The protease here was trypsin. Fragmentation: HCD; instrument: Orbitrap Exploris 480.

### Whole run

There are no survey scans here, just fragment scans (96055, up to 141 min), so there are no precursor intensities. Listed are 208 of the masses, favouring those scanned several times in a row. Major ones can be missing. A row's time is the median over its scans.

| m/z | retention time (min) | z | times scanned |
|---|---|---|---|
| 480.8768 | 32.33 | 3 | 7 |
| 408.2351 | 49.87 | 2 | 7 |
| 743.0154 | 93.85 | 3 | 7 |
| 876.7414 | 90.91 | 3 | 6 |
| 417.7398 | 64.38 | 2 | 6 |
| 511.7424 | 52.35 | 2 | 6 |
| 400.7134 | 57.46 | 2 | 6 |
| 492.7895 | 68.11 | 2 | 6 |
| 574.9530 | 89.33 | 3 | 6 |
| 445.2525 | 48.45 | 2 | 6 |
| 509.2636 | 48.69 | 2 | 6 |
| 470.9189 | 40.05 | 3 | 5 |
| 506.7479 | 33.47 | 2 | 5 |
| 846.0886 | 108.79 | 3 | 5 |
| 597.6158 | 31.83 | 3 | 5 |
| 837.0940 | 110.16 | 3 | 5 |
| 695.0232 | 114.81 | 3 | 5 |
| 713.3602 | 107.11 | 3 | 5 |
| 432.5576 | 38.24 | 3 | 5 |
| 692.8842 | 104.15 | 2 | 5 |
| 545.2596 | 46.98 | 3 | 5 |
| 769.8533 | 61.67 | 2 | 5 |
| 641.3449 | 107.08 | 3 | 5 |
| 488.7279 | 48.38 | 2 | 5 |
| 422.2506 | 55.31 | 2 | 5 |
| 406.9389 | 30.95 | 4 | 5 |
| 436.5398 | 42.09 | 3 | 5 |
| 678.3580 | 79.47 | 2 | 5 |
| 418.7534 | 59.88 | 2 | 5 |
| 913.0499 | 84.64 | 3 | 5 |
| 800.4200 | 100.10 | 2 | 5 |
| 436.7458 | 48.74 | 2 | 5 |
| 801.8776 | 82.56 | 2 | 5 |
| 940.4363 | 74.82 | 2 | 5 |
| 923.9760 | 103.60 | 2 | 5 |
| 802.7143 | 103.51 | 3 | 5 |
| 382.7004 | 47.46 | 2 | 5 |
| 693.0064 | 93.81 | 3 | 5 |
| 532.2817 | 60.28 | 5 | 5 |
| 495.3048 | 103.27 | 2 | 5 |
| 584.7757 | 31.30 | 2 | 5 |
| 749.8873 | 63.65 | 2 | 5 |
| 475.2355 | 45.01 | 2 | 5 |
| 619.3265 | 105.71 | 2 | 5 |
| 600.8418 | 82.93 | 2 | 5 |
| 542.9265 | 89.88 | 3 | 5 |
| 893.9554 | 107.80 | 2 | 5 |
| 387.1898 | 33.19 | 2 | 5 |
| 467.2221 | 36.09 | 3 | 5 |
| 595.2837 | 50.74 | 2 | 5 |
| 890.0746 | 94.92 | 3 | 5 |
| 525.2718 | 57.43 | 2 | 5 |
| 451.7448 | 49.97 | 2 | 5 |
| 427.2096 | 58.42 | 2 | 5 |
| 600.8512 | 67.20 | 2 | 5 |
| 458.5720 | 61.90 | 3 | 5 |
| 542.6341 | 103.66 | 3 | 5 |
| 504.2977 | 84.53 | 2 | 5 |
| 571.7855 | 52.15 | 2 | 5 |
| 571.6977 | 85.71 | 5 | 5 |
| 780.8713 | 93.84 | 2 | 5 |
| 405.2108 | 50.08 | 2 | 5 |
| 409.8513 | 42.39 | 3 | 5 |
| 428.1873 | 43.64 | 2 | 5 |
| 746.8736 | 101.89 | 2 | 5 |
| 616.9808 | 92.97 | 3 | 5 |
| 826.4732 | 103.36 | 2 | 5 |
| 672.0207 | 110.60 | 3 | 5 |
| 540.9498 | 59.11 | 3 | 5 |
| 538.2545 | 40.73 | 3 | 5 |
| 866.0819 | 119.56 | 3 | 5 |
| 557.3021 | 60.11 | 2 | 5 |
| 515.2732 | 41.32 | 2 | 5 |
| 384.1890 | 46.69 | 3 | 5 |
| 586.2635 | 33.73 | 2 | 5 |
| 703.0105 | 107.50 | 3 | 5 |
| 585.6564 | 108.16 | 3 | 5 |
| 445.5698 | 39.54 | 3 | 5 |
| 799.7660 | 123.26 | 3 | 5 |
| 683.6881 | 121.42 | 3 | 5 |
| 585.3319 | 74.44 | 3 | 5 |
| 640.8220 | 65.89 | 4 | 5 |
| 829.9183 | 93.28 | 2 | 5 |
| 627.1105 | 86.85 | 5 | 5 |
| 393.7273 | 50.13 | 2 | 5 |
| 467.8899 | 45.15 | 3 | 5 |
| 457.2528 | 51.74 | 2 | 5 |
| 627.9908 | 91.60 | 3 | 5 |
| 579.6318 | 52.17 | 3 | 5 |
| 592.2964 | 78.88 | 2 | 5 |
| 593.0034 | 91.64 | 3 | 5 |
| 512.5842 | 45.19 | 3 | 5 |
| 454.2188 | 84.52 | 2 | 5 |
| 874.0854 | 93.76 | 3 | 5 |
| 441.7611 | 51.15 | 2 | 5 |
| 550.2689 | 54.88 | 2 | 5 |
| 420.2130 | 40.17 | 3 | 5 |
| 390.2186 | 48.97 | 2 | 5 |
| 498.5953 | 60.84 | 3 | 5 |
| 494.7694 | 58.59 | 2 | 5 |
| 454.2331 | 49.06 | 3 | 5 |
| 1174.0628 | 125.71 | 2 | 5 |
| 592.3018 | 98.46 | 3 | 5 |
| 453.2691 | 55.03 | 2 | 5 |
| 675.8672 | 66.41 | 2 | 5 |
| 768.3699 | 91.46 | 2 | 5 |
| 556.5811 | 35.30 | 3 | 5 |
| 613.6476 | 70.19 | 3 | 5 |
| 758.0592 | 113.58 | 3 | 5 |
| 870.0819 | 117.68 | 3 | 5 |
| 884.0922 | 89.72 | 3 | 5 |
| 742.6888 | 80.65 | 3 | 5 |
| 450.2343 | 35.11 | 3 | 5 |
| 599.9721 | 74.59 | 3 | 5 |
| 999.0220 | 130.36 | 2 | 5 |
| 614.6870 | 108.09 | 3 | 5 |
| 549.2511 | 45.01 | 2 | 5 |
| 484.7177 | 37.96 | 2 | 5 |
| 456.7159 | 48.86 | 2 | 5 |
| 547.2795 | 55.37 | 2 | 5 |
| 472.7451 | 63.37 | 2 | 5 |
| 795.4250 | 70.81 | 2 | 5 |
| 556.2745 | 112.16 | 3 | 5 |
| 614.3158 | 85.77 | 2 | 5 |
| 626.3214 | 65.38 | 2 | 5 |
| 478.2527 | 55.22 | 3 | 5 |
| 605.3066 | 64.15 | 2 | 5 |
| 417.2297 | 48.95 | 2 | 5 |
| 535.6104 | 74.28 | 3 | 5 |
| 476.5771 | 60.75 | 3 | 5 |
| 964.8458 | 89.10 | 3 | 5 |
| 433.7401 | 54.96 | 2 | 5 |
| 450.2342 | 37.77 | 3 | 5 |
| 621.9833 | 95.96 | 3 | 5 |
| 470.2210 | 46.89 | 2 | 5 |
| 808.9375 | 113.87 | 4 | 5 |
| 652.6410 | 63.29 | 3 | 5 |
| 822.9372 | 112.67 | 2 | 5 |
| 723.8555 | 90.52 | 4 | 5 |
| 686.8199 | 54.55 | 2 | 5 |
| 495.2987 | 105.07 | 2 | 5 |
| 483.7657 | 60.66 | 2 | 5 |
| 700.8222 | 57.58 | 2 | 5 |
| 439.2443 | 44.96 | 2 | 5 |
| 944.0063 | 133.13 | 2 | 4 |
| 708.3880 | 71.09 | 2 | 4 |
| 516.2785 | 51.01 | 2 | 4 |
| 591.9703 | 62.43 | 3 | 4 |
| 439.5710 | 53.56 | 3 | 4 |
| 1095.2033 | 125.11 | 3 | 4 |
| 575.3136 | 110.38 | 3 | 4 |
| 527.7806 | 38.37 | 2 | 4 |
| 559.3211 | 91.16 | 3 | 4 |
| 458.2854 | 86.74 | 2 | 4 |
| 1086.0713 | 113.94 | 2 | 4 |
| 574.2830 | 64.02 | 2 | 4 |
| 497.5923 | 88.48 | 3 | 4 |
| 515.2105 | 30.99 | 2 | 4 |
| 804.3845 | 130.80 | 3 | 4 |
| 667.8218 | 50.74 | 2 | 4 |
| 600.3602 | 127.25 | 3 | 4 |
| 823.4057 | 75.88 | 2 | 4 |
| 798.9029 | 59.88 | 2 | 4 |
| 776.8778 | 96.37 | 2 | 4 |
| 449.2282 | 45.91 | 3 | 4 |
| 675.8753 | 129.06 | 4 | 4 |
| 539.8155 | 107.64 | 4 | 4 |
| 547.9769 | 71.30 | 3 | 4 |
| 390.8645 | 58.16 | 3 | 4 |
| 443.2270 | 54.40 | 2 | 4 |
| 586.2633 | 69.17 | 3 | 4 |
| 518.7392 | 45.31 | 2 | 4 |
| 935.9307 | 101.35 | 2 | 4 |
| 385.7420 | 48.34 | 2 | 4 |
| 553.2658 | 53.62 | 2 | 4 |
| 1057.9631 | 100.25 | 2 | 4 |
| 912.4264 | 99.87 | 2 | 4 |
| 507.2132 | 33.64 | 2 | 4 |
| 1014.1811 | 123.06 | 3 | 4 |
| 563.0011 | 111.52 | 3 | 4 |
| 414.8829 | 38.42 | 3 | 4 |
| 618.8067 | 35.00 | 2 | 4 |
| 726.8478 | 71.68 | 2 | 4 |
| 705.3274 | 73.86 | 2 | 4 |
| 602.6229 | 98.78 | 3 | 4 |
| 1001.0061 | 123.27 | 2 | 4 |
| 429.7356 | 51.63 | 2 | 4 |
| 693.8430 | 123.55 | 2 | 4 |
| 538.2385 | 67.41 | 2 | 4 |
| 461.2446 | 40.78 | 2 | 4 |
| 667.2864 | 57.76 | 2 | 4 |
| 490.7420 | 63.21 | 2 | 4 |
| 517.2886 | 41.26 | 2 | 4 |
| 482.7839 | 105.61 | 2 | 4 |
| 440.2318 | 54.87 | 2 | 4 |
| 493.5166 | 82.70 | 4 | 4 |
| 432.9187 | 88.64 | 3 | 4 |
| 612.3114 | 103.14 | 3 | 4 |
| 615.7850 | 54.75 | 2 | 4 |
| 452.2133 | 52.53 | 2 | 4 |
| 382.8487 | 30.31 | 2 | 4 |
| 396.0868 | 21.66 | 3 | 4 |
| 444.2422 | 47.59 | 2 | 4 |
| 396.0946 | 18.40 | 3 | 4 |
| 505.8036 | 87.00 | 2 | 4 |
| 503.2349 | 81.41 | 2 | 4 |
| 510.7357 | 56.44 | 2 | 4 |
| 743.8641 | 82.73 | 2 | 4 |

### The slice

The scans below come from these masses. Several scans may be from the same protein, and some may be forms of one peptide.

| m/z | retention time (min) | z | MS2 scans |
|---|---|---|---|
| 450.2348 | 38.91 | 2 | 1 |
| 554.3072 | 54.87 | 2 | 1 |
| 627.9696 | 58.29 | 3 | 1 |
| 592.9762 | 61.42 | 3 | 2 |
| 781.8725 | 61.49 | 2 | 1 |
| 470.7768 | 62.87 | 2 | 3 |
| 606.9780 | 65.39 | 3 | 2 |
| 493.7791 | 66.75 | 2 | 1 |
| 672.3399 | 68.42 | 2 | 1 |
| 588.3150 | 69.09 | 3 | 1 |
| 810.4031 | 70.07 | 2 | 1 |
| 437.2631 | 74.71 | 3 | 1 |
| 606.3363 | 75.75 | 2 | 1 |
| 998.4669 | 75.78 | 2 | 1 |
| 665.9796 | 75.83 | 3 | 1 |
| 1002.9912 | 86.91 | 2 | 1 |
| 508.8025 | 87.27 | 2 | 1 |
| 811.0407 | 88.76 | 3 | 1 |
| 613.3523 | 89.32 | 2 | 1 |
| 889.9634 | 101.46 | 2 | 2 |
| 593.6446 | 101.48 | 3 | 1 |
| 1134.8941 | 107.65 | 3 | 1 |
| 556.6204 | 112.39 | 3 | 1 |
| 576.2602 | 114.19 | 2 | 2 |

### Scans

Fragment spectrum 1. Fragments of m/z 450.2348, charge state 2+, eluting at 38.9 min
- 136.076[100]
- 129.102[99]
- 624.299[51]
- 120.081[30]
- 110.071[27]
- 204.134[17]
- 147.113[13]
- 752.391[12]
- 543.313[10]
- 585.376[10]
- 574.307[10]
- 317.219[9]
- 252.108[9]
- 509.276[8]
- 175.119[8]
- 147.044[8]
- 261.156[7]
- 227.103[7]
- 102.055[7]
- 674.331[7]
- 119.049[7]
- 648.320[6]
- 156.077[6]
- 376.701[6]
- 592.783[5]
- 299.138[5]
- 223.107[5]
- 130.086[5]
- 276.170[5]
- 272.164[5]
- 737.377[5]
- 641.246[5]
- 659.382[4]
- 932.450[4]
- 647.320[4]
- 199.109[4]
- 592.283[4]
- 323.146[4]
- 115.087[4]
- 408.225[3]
Fragment annotation: 147.113 = y1 +K, 204.134 = y2 +G, 261.156 = y3 +G, 408.225 = y4 +F, 509.276 = y5 +T, 624.299 = y6 +D, 752.391 = y7 +K, 376.701 = y7^2, 276.170 = b2 +FK, 129.102 = y1-H2O, 130.086 = y1-NH3, 120.081 = Imm-F
Plausible peptides:
* FKDTFGGK - confident, 99%
From: YbaK/aminoacyl-tRNA synthetase-associated domain-containing protein (pRL90271, Q1M8H1, Rhizobium johnstonii)

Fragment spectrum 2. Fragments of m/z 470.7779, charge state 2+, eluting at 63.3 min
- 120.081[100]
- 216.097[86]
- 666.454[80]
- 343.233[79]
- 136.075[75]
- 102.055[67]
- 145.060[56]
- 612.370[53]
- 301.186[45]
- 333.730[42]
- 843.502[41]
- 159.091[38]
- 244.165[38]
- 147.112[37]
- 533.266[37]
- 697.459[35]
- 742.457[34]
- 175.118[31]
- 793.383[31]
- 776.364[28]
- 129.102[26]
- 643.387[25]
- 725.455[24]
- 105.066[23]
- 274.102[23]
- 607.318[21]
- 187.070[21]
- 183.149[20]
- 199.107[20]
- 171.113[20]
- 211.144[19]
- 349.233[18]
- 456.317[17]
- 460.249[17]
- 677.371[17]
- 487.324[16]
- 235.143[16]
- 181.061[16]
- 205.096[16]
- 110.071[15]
Fragment annotation: 147.112 = y1 +K, 343.233 = y3 +PV, 456.317 = y4 +I, 666.454 = y6 +PI, 333.730 = y6^2, 145.060 = b2 +SG, 274.102 = b3 +E, 129.102 = y1-H2O, 102.055 = Imm-E
Plausible peptides:
* SGEPIIPVK as its M+1 isotope - confident, 99%
From: Quinoprotein glucose dehydrogenase (gcd, Q1MJK9, Rhizobium johnstonii)

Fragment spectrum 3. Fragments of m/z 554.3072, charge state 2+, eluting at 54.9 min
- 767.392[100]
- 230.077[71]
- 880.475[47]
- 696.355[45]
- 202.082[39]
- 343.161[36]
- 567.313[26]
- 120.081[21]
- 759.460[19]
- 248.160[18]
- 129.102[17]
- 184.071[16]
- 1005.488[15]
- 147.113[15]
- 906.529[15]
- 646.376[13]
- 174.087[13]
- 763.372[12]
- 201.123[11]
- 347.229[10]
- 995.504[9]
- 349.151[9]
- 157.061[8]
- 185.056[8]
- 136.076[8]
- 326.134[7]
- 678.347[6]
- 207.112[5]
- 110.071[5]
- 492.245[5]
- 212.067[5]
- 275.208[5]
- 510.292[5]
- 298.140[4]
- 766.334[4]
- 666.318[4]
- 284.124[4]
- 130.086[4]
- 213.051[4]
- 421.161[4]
Fragment annotation: 147.113 = y1 +K, 275.208 = y2 +K, 646.376 = y5 +EEI, 759.460 = y6 +I, 906.529 = y7 +F, 202.082 = b2 +NS, 349.151 = b3 +F, 129.102 = y1-H2O, 130.086 = y1-NH3, 184.071 = b2-H2O, 185.056 = b2-NH3, 174.087 = a2, 120.081 = Imm-F
Plausible peptides:
* NSFIEEIKK - confident, 99%
From: Transmembrane component of ABC transporter (RL0186, Q1MMX7, Rhizobium johnstonii)
Probably co-isolated: NDLAEGYVTK (2+, m/z 555.28): 230.077 = b2, 248.160 = y2, 343.161 = b3, 347.229 = y3, 510.292 = y4, 567.313 = y5, 696.355 = y6, 767.392 = y7, 880.475 = y8, 995.504 = y9

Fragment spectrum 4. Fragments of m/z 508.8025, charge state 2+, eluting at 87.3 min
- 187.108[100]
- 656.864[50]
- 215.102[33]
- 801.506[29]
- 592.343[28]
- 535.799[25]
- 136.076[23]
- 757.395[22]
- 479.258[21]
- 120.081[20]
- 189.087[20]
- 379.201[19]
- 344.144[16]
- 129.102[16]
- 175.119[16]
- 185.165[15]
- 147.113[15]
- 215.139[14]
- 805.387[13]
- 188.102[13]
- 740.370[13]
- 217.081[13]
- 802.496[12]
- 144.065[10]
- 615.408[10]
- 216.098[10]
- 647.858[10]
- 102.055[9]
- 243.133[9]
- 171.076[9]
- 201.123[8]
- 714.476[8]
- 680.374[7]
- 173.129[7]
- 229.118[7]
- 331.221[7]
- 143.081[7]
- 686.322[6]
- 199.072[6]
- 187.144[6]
Fragment annotation: 147.113 = y1 +K, 615.408 = y5, 714.476 = y6 +V, 801.506 = y7 +S, 216.098 = b2 +NT, 129.102 = y1-H2O, 199.072 = b2-NH3, 188.102 = a2, 102.055 = Imm-E
Plausible peptides:
* NTSVLELIK - confident, 99%
From: Transmembrane component of ABC transporter (RL0186, Q1MMX7, Rhizobium johnstonii)

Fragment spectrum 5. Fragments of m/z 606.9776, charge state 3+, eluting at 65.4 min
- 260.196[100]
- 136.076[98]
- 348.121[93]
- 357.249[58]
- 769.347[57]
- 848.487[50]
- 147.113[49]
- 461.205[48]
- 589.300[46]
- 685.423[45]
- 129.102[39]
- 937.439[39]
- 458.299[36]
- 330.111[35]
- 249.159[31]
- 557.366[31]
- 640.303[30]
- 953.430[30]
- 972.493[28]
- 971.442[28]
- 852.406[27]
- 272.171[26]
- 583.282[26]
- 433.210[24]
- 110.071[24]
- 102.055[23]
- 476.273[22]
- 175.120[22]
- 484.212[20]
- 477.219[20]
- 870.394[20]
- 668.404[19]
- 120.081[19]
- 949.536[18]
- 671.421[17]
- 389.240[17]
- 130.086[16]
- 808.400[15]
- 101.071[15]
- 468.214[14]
Fragment annotation: 147.113 = y1 +K, 260.196 = y2 +L, 357.249 = y3 +P, 458.299 = y4 +T, 557.366 = y5 +V, 685.423 = y6 +Q, 848.487 = y7 +Y, 949.536 = y8 +T, 484.212 = b4, 583.282 = b5 +V, 640.303 = b6 +G, 769.347 = b7 +E, 870.394 = b8 +T, 971.442 = b9 +T, 129.102 = y1-H2O, 130.086 = y1-NH3, 953.430 = b9-H2O, 477.219 = b9-H2O^2, 101.071 = Imm-Q, 102.055 = Imm-E, 136.076 = Imm-Y
Plausible peptides:
* RPDDVGETTYQVTPLK - confident, 99%
From: Quinoprotein glucose dehydrogenase (gcd, Q1MJK9, Rhizobium johnstonii)

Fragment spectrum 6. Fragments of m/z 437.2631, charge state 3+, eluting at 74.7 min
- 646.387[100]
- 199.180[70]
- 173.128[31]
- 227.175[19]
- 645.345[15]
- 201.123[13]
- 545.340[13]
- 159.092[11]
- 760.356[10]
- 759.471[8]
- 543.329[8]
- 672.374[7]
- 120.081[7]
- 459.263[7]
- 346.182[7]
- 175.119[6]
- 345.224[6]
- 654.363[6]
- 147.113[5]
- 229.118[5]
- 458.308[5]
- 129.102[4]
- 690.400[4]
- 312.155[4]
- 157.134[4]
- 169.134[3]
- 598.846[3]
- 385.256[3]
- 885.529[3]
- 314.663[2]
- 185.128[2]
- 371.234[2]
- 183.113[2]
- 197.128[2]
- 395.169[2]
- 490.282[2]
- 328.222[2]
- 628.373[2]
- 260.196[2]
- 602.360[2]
Fragment annotation: 147.113 = y1 +K, 260.196 = y2 +L, 598.846 = y11^2, 129.102 = y1-H2O
Plausible peptides:
* LPVDPTKVEALK - fairly confident, 90%
From: DUF1697 domain-containing protein (RL2529, Q1MGA6, Rhizobium johnstonii)

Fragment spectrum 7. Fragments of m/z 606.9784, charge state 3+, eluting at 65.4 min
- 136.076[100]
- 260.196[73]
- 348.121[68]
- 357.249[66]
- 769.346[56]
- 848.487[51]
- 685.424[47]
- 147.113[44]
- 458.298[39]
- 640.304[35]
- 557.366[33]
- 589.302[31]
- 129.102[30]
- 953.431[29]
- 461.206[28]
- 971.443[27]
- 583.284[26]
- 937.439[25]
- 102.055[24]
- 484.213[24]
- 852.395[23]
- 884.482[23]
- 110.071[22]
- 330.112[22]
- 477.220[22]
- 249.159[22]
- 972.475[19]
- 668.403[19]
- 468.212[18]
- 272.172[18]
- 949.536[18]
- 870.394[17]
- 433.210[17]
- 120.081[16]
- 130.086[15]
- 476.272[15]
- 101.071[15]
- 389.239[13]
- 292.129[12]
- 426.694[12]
The same precursor as scan 5 and at about the same time. Shared peaks include scan 5's y1, y2, y3, y4, y5, y6, y7 and y8.
Fragment annotation: 147.113 = y1 +K, 260.196 = y2 +L, 357.249 = y3 +P, 458.298 = y4 +T, 557.366 = y5 +V, 685.424 = y6 +Q, 848.487 = y7 +Y, 949.536 = y8 +T, 484.213 = b4, 583.284 = b5 +V, 640.304 = b6 +G, 769.346 = b7 +E, 870.394 = b8 +T, 971.443 = b9 +T, 129.102 = y1-H2O, 130.086 = y1-NH3, 668.403 = y6-NH3, 426.694 = b8-H2O^2, 953.431 = b9-H2O, 477.220 = b9-H2O^2, 292.129 = internal YQ, 101.071 = Imm-Q, 102.055 = Imm-E, 136.076 = Imm-Y
Plausible peptides:
* RPDDVGETTYQVTPLK - confident, 99%
From: Quinoprotein glucose dehydrogenase (gcd, Q1MJK9, Rhizobium johnstonii)

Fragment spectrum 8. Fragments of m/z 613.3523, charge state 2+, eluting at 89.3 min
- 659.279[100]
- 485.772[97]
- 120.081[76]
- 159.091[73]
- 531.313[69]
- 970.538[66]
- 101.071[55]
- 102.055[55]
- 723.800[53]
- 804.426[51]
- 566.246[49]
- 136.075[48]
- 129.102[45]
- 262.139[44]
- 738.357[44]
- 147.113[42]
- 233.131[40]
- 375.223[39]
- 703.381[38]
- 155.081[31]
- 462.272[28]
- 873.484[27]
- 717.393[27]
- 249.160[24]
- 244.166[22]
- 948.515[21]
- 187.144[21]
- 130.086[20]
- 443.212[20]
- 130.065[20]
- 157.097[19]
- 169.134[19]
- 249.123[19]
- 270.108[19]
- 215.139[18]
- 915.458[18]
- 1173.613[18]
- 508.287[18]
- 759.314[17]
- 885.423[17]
Fragment annotation: 147.113 = y1 +K, 703.381 = y7, 873.484 = y9 +GI, 970.538 = y10 +P, 485.772 = y10^2, 157.097 = b2 +VG, 130.086 = y1-NH3, 129.102 = a2
Plausible peptides:
* VGVPGIGGPMLTK - fairly confident, 90%
From: Quinoprotein glucose dehydrogenase (gcd, Q1MJK9, Rhizobium johnstonii)
Probably co-isolated: TLDRDHFMDADEAQSWGVIDK (4+, m/z 613.03): 215.139 = b2, 262.139 = y2, 375.223 = y3, 531.313 = y5, 717.393 = y6, 738.357 = b6, 804.426 = y7, 885.423 = b7

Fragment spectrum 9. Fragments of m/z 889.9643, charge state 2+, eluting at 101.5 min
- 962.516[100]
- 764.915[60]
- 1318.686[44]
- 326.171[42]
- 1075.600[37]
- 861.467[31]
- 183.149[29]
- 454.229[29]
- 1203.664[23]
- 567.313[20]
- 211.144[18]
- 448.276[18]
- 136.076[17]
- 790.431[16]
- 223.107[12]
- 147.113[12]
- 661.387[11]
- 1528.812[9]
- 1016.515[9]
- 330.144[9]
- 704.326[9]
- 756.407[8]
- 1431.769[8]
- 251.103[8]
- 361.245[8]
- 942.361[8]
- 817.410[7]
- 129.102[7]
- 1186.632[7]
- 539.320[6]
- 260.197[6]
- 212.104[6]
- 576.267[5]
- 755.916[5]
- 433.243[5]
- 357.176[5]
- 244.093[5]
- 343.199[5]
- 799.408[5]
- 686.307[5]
Fragment annotation: 147.113 = y1 +K, 260.197 = y2 +L, 361.245 = y3 +T, 448.276 = y4 +S, 661.387 = y6 +NV, 790.431 = y7 +E, 861.467 = y8 +A, 962.516 = y9 +T, 1075.600 = y10 +I, 1203.664 = y11 +Q, 1318.686 = y12 +D, 1431.769 = y13 +L, 1528.812 = y14 +P, 764.915 = y14^2, 251.103 = b2 +YS, 576.267 = b5 +PLD, 704.326 = b6 +Q, 817.410 = b7 +I, 129.102 = y1-H2O, 1186.632 = y11-NH3, 755.916 = y14-H2O^2, 756.407 = y14-NH3^2, 330.144 = b3-H2O, 223.107 = a2, 183.149 = internal PL-CO, 211.144 = internal PL, 244.093 = internal DQ, 326.171 = internal PLD, 343.199 = internal QIT, 357.176 = internal LDQ, 454.229 = internal PLDQ, 567.313 = internal PLDQI, 136.076 = Imm-Y
Plausible peptides:
* YSPLDQITAENVSTLK - confident, 99%
From: Quinoprotein glucose dehydrogenase (gcd, Q1MJK9, Rhizobium johnstonii)

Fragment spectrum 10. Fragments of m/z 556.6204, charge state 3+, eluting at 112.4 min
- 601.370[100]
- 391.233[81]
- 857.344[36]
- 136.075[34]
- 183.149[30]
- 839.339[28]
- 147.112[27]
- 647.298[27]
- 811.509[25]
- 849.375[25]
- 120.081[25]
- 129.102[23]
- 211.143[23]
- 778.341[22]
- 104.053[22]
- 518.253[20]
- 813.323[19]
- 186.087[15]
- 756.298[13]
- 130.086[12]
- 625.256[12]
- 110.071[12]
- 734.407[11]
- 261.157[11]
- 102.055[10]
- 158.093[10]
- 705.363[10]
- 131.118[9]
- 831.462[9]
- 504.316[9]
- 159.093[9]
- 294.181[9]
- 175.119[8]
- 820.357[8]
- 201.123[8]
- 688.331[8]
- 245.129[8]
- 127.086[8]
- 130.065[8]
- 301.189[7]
Fragment annotation: 147.112 = y1 +K, 294.181 = y2 +F, 391.233 = y3 +P, 504.316 = y4 +L, 601.370 = y5 +P, 301.189 = y5^2, 811.509 = y7 +PL, 625.256 = b6, 756.298 = b7 +M, 857.344 = b8 +T, 129.102 = y1-H2O, 130.086 = y1-NH3, 839.339 = b8-H2O, 183.149 = internal PL-CO, 201.123 = internal TV, 211.143 = internal PL, 245.129 = internal PF, 104.053 = Imm-M, 110.071 = Imm-H, 120.081 = Imm-F
Plausible peptides:
* N[Deamidated]GTVHDMTPLPLPFK - fairly confident, 95%
From: Quinoprotein glucose dehydrogenase (gcd, Q1MJK9, Rhizobium johnstonii)

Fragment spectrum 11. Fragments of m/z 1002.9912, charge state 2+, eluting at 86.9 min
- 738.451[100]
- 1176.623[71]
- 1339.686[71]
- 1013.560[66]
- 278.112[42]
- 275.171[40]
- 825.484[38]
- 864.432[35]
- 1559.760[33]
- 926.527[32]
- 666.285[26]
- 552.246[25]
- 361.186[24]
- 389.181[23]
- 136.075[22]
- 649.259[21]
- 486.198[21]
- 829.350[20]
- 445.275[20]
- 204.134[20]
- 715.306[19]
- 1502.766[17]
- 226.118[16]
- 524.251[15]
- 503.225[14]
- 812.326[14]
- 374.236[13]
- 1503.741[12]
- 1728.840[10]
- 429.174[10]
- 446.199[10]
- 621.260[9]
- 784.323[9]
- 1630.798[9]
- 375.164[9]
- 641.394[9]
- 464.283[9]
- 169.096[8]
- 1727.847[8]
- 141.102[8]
Fragment annotation: 204.134 = y2 +GK, 275.171 = y3 +A, 374.236 = y4 +V, 445.275 = y5 +A, 641.394 = y7 +PV, 738.451 = y8 +P, 825.484 = y9 +S, 926.527 = y10 +T, 1013.560 = y11 +S, 1176.623 = y12 +Y, 1339.686 = y13 +Y, 1502.766 = y14 +Y, 1559.760 = y15 +G, 1630.798 = y16 +A, 1727.847 = y17 +P, 864.432 = y17^2, 278.112 = b2 +YN, 375.164 = b3 +P, 446.199 = b4 +A, 503.225 = b5 +G, 666.285 = b6 +Y, 829.350 = b7 +Y, 429.174 = b4-NH3, 486.198 = b5-NH3, 649.259 = b6-NH3, 812.326 = b7-NH3, 141.102 = internal PA-CO, 169.096 = internal PA, 226.118 = internal PAG, 389.181 = internal PAGY, 464.283 = internal PPVAV, 552.246 = internal PAGYY, 715.306 = internal PAGYYY, 136.075 = Imm-Y, 1728.840 = y17 M+1
Plausible peptides:
* YNPAGYYYSTSPPVAVAGK - confident, 99%
From: Quinoprotein glucose dehydrogenase (gcd, Q1MJK9, Rhizobium johnstonii)

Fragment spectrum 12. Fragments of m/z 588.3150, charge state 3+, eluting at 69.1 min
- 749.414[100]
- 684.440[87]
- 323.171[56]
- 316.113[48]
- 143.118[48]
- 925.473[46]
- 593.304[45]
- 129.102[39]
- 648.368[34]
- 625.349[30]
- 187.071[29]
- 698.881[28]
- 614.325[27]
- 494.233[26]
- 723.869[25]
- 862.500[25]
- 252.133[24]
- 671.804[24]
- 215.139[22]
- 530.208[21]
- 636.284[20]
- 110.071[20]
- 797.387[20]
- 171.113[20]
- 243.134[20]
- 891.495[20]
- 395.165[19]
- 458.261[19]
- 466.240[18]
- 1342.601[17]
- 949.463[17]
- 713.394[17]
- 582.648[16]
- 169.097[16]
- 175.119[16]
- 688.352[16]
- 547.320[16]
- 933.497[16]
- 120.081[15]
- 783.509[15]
Fragment annotation: none made
Plausible peptides: unidentified
Part of the spectrum fits: ADEITTALTSR (2+, m/z 589.31): 175.119 = y1, 187.071 = b2, 316.113 = b3, 547.320 = y5, 648.368 = y6, 749.414 = y7, 862.500 = y8

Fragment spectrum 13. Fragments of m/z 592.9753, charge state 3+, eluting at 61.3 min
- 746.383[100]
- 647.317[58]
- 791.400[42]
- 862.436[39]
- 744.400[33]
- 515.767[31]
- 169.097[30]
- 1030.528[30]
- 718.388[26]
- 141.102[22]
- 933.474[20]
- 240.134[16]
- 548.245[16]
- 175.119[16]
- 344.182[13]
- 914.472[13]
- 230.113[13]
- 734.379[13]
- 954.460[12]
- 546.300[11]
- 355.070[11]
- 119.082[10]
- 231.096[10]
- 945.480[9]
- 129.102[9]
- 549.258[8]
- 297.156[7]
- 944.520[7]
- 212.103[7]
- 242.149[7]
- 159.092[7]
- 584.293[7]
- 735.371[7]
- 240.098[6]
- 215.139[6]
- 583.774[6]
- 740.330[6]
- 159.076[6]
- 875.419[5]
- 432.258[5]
Fragment annotation: 175.119 = y1 +R, 432.258 = y4 +SAV, 546.300 = y5 +N, 734.379 = y7 +ST, 791.400 = y8 +G, 862.436 = y9 +A, 933.474 = y10 +A, 1030.528 = y11 +P, 515.767 = y11^2, 548.245 = b4, 647.317 = b5 +V, 746.383 = b6 +V, 914.472 = b8 +PA, 718.388 = a6, 141.102 = internal PA-CO, 159.076 = internal SA, 169.097 = internal PA, 240.134 = internal PAA, 297.156 = internal PAAG
Plausible peptides:
* RFDEVVPAAGSTNSAVR as its M+1 isotope - confident, 99%
From: YbaK/aminoacyl-tRNA synthetase-associated domain-containing protein (pRL90271, Q1M8H1, Rhizobium johnstonii)

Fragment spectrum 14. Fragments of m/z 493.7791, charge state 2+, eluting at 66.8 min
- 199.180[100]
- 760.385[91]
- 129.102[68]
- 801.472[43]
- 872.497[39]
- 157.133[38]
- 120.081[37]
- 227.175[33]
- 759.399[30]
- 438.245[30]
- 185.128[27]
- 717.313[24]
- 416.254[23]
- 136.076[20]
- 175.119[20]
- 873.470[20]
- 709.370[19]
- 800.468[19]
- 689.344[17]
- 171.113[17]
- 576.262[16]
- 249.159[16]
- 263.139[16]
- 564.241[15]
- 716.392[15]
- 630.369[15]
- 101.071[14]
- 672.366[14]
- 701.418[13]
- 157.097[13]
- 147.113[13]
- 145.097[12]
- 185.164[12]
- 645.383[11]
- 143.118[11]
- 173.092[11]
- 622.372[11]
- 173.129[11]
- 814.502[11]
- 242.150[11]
Fragment annotation: 147.113 = y1 +K, 576.262 = y6, 689.344 = y7 +L, 760.385 = y8 +A, 873.470 = y9 +I, 227.175 = b2 +LI, 129.102 = y1-H2O, 199.180 = a2
Plausible peptides:
* LIALDAADGK - confident, 99%
From: Quinoprotein glucose dehydrogenase (gcd, Q1MJK9, Rhizobium johnstonii)

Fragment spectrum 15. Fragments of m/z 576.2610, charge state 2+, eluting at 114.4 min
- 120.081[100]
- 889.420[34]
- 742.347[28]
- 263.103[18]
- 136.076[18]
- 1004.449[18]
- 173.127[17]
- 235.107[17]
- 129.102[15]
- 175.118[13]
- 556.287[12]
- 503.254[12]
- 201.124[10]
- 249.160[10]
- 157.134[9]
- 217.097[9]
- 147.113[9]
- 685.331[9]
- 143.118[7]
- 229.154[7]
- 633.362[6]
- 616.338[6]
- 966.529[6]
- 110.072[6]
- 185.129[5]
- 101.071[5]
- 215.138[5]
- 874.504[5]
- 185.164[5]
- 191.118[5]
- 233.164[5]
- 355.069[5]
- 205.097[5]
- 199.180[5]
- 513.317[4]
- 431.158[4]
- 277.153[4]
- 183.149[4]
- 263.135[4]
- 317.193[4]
Fragment annotation: 175.118 = y1 +R, 556.287 = y4 +SFF, 685.331 = y5 +E, 742.347 = y6 +G, 889.420 = y7 +F, 1004.449 = y8 +D, 263.103 = b2 +FD, 235.107 = a2, 205.097 = internal FG, 120.081 = Imm-F
Plausible peptides:
* FDFGESFFR - confident, 99%
From: Transmembrane component of ABC transporter (RL0186, Q1MMX7, Rhizobium johnstonii)

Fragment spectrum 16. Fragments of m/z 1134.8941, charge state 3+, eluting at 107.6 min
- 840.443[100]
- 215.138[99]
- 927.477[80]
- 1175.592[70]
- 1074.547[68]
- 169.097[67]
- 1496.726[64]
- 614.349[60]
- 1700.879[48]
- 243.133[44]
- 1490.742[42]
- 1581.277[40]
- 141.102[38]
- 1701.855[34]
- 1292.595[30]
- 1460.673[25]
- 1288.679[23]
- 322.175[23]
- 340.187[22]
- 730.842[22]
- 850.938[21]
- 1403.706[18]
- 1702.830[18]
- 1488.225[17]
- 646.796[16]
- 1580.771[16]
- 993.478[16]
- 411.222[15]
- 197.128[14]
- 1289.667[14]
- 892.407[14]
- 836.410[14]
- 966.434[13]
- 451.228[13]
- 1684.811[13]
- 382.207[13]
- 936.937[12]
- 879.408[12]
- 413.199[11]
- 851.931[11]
Fragment annotation: 614.349 = y5, 840.443 = y7 +PE, 927.477 = y8 +S, 1074.547 = y9 +F, 1175.592 = y10 +T, 1288.679 = y11 +L, 1403.706 = y12 +D, 1490.742 = y13 +S, 1700.879 = y15 +PI, 850.938 = y15^2, 1496.726 = y29^2, 1580.771 = y31^2 +PA, 243.133 = b2 +EI, 340.187 = b3 +P, 411.222 = b4 +A, 1488.225 = y29-NH3^2, 322.175 = b3-H2O, 1684.811 = b18-H2O, 215.138 = a2, 141.102 = internal PA-CO, 169.097 = internal PA, 382.207 = internal PGGAV, 413.199 = internal PISD, 451.228 = internal PAPGGA, 1581.277 = y31^2 M+1
Plausible peptides:
* EIPAPGGAVSGDHTSPTQPISDLTFSPEPLQEK - fairly confident, 90%
From: Quinoprotein glucose dehydrogenase (gcd, Q1MJK9, Rhizobium johnstonii)

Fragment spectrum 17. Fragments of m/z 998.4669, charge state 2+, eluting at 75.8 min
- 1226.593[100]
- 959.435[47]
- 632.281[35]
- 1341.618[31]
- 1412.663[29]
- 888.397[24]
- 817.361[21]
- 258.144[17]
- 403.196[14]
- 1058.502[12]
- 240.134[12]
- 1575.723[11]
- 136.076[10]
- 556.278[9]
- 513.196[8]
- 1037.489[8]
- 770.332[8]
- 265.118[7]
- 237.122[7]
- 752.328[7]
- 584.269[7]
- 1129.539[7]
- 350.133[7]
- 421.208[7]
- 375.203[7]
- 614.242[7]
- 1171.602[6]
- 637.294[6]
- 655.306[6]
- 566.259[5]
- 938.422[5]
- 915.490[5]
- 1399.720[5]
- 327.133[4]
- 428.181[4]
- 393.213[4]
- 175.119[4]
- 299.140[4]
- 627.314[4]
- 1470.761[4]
Fragment annotation: 175.119 = y1 +R, 375.203 = y3 +AE, 632.281 = y5 +PC[Carbamidomethyl], 817.361 = y7 +GQ, 888.397 = y8 +A, 959.435 = y9 +A, 1058.502 = y10 +V, 1129.539 = y11 +A, 1226.593 = y12 +P, 1341.618 = y13 +D, 1412.663 = y14 +A, 1575.723 = y15 +Y, 258.144 = b3 +GVT, 421.208 = b4 +Y, 584.269 = b5 +Y, 655.306 = b6 +A, 770.332 = b7 +D, 938.422 = b9 +PA, 1037.489 = b10 +V, 240.134 = b3-H2O, 403.196 = b4-H2O, 566.259 = b5-H2O, 637.294 = b6-H2O, 752.328 = b7-H2O, 393.213 = a4, 556.278 = a5, 627.314 = a6, 237.122 = internal TY-CO, 265.118 = internal TY, 299.140 = internal YY-CO, 327.133 = internal YY, 350.133 = internal YAD, 428.181 = internal TYY, 513.196 = internal YYAD, 136.076 = Imm-Y
Plausible peptides:
* GVTYYADPAVAAGQPC[Carbamidomethyl]AER - confident, 99%
From: Quinoprotein glucose dehydrogenase (gcd, Q1MJK9, Rhizobium johnstonii)

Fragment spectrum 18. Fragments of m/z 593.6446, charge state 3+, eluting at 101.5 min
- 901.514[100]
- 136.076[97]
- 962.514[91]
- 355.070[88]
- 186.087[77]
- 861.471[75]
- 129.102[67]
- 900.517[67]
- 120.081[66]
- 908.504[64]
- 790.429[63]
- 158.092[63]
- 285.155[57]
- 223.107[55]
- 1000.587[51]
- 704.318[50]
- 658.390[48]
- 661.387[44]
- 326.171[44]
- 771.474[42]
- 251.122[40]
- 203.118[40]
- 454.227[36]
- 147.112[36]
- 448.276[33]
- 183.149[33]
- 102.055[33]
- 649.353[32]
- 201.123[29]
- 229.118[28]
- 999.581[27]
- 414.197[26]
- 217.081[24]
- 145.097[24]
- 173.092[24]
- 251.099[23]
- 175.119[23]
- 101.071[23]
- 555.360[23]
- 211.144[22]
The same neutral mass as scan 9, at another charge and at about the same time. Recurring here: scan 9's b2, b6, y1, y4, y6, y7, y8 and y9.
Fragment annotation: 147.112 = y1 +K, 448.276 = y4 +STL, 661.387 = y6 +NV, 790.429 = y7 +E, 861.471 = y8 +A, 962.514 = y9 +T, 251.099 = b2 +YS, 704.318 = b6, 129.102 = y1-H2O, 223.107 = a2, 326.171 = internal PLD, 454.227 = internal PLDQ, 101.071 = Imm-Q, 102.055 = Imm-E, 136.076 = Imm-Y
Plausible peptides:
* YSPLDQITAENVSTLK - confident, 99%
From: Quinoprotein glucose dehydrogenase (gcd, Q1MJK9, Rhizobium johnstonii)
Probably co-isolated: NAVEIAELLGR (2+, m/z 592.84): 175.119 = y1, 186.087 = b2, 285.155 = b3, 414.197 = b4, 658.390 = y6, 771.474 = y7, 900.517 = y8, 999.581 = y9

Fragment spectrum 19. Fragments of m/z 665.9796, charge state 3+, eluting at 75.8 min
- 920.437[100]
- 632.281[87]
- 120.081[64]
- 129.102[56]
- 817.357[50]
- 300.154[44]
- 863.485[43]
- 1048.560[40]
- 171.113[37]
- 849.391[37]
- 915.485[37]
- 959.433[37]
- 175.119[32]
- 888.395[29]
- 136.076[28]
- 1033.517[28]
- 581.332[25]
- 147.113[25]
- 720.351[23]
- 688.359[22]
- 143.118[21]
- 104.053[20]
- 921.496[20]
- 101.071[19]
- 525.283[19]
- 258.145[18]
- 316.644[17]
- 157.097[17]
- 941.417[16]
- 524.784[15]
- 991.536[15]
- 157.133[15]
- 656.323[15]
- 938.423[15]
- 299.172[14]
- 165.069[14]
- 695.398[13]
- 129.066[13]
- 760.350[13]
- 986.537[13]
Same neutral mass as scan 17, at another charge and at about the same time. Shared peaks include that scan's b3, b9, y1, y5, y7, y8 and y9.
Fragment annotation: 175.119 = y1 +R, 632.281 = y5, 316.644 = y5^2, 817.357 = y7 +GQ, 888.395 = y8 +A, 959.433 = y9 +A, 157.097 = b2 +GV, 258.145 = b3 +T, 938.423 = b9, 941.417 = y9-H2O, 129.102 = a2, 129.066 = internal AG, 143.118 = internal AV-CO, 171.113 = internal AV, 299.172 = internal VAAG, 101.071 = Imm-Q, 136.076 = Imm-Y
Plausible peptides:
* GVTYYADPAVAAGQPC[Carbamidomethyl]AER - confident, 99%
From: Quinoprotein glucose dehydrogenase (gcd, Q1MJK9, Rhizobium johnstonii)

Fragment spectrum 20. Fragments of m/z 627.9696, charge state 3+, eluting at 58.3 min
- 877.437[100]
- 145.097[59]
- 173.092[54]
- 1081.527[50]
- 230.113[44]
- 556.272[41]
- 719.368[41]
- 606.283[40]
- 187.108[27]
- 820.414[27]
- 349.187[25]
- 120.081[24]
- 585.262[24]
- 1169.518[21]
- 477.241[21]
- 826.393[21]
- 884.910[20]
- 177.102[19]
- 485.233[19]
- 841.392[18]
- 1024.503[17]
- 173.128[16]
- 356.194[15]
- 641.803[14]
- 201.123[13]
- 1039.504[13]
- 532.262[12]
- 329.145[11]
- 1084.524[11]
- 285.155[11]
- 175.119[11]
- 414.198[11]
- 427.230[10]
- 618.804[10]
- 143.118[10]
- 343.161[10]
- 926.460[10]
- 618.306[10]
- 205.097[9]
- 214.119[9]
Fragment annotation: 175.119 = y1 +R, 1169.518 = y12, 585.262 = y12^2, 641.803 = y13^2 +L, 841.392 = y18^2, 884.910 = y19^2 +S, 201.123 = b2 +LS, 173.128 = a2
Plausible peptides:
* LSGGGDLLGGGGSDEGSKYR - fairly confident, 90%
From: Transmembrane component of ABC transporter (RL0186, Q1MMX7, Rhizobium johnstonii)
Probably co-isolated: TAGFGTLETNSR (2+, m/z 627.31): 173.092 = b2, 230.113 = b3, 477.241 = y4, 606.283 = y5, 719.368 = y6, 820.414 = y7, 877.437 = y8, 1024.503 = y9, 1081.527 = y10

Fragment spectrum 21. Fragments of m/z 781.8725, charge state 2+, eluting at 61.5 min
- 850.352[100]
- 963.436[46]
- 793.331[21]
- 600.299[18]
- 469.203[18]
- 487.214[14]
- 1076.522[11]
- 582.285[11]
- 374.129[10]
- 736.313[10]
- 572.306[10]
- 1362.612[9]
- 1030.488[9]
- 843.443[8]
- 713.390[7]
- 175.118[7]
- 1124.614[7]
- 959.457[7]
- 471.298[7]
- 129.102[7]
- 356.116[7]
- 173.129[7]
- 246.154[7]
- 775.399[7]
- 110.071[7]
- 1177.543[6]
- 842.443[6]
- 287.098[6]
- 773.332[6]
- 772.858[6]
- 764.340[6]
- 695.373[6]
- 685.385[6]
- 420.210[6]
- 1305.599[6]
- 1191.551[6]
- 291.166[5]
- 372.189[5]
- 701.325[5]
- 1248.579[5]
Fragment annotation: 291.166 = y3 +GSK, 420.210 = y4 +E, 736.313 = y8, 793.331 = y9 +G, 850.352 = y10 +G, 963.436 = y11 +L, 1076.522 = y12 +L, 1191.551 = y13 +D, 1248.579 = y14 +G, 1305.599 = y15 +G, 1362.612 = y16 +G, 372.189 = b5, 487.214 = b6 +D, 600.299 = b7 +L, 713.390 = b8 +L, 129.102 = y1-H2O, 469.203 = b6-H2O, 582.285 = b7-H2O, 695.373 = b8-H2O, 173.129 = a2, 572.306 = a7, 685.385 = a8, 772.858 = p-H2O^2, 287.098 = internal GGGD
Plausible peptides:
* LSGGGDLLGGGGSDEGSK - confident, 99%
From: Transmembrane component of ABC transporter (RL0186, Q1MMX7, Rhizobium johnstonii)

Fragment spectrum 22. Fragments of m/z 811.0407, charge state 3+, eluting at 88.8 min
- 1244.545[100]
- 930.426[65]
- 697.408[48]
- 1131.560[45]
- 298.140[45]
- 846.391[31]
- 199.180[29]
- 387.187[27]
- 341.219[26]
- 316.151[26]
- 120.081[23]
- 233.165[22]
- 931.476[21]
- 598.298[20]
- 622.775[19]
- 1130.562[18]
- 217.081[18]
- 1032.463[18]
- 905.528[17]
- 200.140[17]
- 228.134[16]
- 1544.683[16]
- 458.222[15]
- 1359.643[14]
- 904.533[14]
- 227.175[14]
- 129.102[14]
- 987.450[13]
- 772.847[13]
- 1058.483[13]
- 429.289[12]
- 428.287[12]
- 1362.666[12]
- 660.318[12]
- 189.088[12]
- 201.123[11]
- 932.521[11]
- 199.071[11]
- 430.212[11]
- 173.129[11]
Fragment annotation: 660.318 = y5, 846.391 = y6 +W, 1032.463 = y8 +GE, 1244.545 = y10 +PD, 622.775 = y10^2, 1544.683 = y14, 772.847 = y14^2, 930.426 = y17^2 +PAF, 987.450 = y18^2 +N, 1058.483 = y20^2 +AA, 217.081 = b2 +DT, 316.151 = b3 +V, 387.187 = b4 +A, 458.222 = b5 +A, 199.071 = b2-H2O, 298.140 = b3-H2O, 189.088 = a2, 173.129 = internal TV-CO, 201.123 = internal TV, 120.081 = Imm-F
Plausible peptides:
* DTVAANPAFGGSVPDGEWHQYGR - fairly confident, 90%
From: Quinoprotein glucose dehydrogenase (gcd, Q1MJK9, Rhizobium johnstonii)

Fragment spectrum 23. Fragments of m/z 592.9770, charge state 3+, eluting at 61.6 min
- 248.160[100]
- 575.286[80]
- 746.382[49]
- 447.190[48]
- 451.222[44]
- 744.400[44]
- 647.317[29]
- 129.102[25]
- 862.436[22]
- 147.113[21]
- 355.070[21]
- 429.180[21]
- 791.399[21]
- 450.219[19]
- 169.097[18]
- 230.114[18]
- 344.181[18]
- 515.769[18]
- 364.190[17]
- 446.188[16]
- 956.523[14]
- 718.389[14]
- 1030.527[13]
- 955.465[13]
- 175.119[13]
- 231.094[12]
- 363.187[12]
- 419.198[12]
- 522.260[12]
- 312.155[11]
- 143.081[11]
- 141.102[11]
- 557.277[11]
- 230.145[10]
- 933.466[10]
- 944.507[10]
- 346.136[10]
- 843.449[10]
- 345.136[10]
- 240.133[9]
Fragment annotation: 175.119 = y1 +R, 791.399 = y8, 862.436 = y9 +A, 933.466 = y10 +A, 1030.527 = y11 +P, 515.769 = y11^2, 419.198 = b3 +RFD, 647.317 = b5 +EV, 746.382 = b6 +V, 843.449 = b7 +P, 718.389 = a6, 240.133 = internal PAA
Plausible peptides:
* RFDEVVPAAGSTNSAVR as its M+1 isotope - fairly confident, 90%
From: YbaK/aminoacyl-tRNA synthetase-associated domain-containing protein (pRL90271, Q1M8H1, Rhizobium johnstonii)

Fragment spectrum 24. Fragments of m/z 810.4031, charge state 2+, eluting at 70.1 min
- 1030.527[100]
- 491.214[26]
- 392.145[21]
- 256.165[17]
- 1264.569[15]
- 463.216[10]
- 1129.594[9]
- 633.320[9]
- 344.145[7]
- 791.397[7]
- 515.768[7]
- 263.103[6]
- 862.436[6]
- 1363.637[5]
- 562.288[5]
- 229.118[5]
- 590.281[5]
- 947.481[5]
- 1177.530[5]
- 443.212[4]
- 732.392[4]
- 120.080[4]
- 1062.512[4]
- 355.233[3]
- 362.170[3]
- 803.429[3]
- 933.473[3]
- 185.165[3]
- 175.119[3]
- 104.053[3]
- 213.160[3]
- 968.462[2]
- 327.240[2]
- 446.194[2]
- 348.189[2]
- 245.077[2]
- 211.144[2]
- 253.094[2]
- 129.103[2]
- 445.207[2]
Fragment annotation: 175.119 = y1 +R, 791.397 = y8, 862.436 = y9 +A, 933.473 = y10 +A, 1030.527 = y11 +P, 515.768 = y11^2, 1129.594 = y12 +V, 263.103 = b2 +FD, 392.145 = b3 +E, 491.214 = b4 +V, 590.281 = b5 +V, 463.216 = a4, 562.288 = a5, 229.118 = internal EV, 245.077 = internal DE, 344.145 = internal DEV, 443.212 = internal DEVV, 120.080 = Imm-F
Plausible peptides:
* FDEVVPAAGSTNSAVR - confident, 99%
From: YbaK/aminoacyl-tRNA synthetase-associated domain-containing protein (pRL90271, Q1M8H1, Rhizobium johnstonii)

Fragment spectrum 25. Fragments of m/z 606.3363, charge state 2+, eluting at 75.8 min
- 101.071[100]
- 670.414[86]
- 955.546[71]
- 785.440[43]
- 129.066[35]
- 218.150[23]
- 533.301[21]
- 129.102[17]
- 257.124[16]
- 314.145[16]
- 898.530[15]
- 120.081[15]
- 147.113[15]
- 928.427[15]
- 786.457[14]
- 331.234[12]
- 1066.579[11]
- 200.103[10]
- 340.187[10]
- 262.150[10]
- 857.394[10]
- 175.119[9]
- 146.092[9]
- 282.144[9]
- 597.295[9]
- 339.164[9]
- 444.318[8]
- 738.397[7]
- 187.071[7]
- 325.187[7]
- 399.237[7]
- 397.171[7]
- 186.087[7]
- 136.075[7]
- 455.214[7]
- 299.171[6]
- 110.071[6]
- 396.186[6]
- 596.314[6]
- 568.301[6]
Fragment annotation: 147.113 = y1 +K, 218.150 = y2 +A, 331.234 = y3 +I, 444.318 = y4 +L, 670.414 = y6 +PE, 785.440 = y7 +D, 898.530 = y8 +L, 955.546 = y9 +G, 129.066 = b2 +GA, 257.124 = b3 +Q, 314.145 = b4 +G, 129.102 = y1-H2O, 1066.579 = y10-NH3, 533.301 = y10-H2O^2, 101.071 = a2, 186.087 = internal QG, 200.103 = internal AQ, 299.171 = internal QGL, 340.187 = internal PEL, 455.214 = internal LDPE
Plausible peptides:
* GAQGLDPELIAK - confident, 99%
From: Transmembrane component of ABC transporter (RL0186, Q1MMX7, Rhizobium johnstonii)

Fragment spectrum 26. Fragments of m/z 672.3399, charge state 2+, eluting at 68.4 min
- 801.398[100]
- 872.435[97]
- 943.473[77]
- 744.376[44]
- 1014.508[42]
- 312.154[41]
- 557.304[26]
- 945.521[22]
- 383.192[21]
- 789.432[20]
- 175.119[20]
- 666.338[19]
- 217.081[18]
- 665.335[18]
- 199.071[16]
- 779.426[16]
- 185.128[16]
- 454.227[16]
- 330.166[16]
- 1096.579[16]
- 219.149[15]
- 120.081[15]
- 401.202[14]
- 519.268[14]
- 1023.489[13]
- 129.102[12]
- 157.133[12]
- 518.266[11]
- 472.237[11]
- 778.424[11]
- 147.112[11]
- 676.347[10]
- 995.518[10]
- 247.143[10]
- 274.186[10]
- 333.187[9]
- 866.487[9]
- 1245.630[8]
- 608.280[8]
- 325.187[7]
Fragment annotation: 175.119 = y1 +R, 333.187 = y3 +SA, 519.268 = y4 +W, 744.376 = y6 +PQ, 801.398 = y7 +G, 872.435 = y8 +A, 943.473 = y9 +A, 1014.508 = y10 +A, 217.081 = b2 +ES, 330.166 = b3 +L, 401.202 = b4 +A, 472.237 = b5 +A, 199.071 = b2-H2O, 312.154 = b3-H2O, 383.192 = b4-H2O, 454.227 = b5-H2O, 157.133 = internal LA-CO, 185.128 = internal LA
Plausible peptides:
* ESLAAAGPQWSAR - confident, 99%
From: Phosphoribosyltransferase (RL3870, Q1MCH1, Rhizobium johnstonii)

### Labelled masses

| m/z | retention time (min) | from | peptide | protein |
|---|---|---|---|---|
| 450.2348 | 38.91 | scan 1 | FKDTFGGK | YbaK/aminoacyl-tRNA synthetase-associated domain-containing protein (Q1M8H1) |
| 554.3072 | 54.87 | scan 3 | NSFIEEIKK | Transmembrane component of ABC transporter (Q1MMX7) |
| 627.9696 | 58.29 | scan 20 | LSGGGDLLGGGGSDEGSKYR | Transmembrane component of ABC transporter (Q1MMX7) |
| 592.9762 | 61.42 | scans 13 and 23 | RFDEVVPAAGSTNSAVR as its M+1 isotope | YbaK/aminoacyl-tRNA synthetase-associated domain-containing protein (Q1M8H1) |
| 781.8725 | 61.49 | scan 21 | LSGGGDLLGGGGSDEGSK | Transmembrane component of ABC transporter (Q1MMX7) |
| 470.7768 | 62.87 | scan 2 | SGEPIIPVK as its M+1 isotope | gcd |
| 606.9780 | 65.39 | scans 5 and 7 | RPDDVGETTYQVTPLK | gcd |
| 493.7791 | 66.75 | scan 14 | LIALDAADGK | gcd |
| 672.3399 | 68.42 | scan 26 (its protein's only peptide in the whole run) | ESLAAAGPQWSAR | Phosphoribosyltransferase (Q1MCH1) (rests on one peptide) |
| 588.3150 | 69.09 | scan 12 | not assigned | - |
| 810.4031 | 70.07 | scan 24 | FDEVVPAAGSTNSAVR | YbaK/aminoacyl-tRNA synthetase-associated domain-containing protein (Q1M8H1) |
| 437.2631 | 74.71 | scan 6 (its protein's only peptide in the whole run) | LPVDPTKVEALK | DUF1697 domain-containing protein (Q1MGA6) (rests on one peptide) |
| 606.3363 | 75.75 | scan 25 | GAQGLDPELIAK | Transmembrane component of ABC transporter (Q1MMX7) |
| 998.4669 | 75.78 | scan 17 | GVTYYADPAVAAGQPC[Carbamidomethyl]AER | gcd |
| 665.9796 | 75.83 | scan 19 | GVTYYADPAVAAGQPC[Carbamidomethyl]AER | gcd |
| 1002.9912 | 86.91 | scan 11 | YNPAGYYYSTSPPVAVAGK | gcd |
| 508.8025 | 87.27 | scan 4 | NTSVLELIK | Transmembrane component of ABC transporter (Q1MMX7) |
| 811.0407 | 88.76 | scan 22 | DTVAANPAFGGSVPDGEWHQYGR | gcd |
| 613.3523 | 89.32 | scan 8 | VGVPGIGGPMLTK | gcd |
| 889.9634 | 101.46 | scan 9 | YSPLDQITAENVSTLK | gcd |
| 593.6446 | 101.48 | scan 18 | YSPLDQITAENVSTLK | gcd |
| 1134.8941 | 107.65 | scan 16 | EIPAPGGAVSGDHTSPTQPISDLTFSPEPLQEK | gcd |
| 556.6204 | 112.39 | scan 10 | N[Deamidated]GTVHDMTPLPLPFK | gcd |
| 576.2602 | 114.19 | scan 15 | FDFGESFFR | Transmembrane component of ABC transporter (Q1MMX7) |

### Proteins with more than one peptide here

- Scans 1, 13, 23 and 24: 3 peptides of YbaK/aminoacyl-tRNA synthetase-associated domain-containing protein (pRL90271, Q1M8H1, Rhizobium johnstonii). These scans cover residues 71-78 and 117-133 of its 152 residues.
- Scans 2, 5, 7, 8, 9, 10, 11, 14, 16, 17, 18, 19 and 22: 10 peptides of Quinoprotein glucose dehydrogenase (gcd, Q1MJK9, Rhizobium johnstonii). These scans cover residues 149-171, 178-193, 205-220, 265-283, 293-302, 321-339, 499-540 and 678-705 of its 779 residues.
- Scans 3, 4, 15, 20, 21 and 25: 6 peptides of Transmembrane component of ABC transporter (RL0186, Q1MMX7, Rhizobium johnstonii). These scans cover residues 53-84, 109-126 and 245-253 of its 362 residues.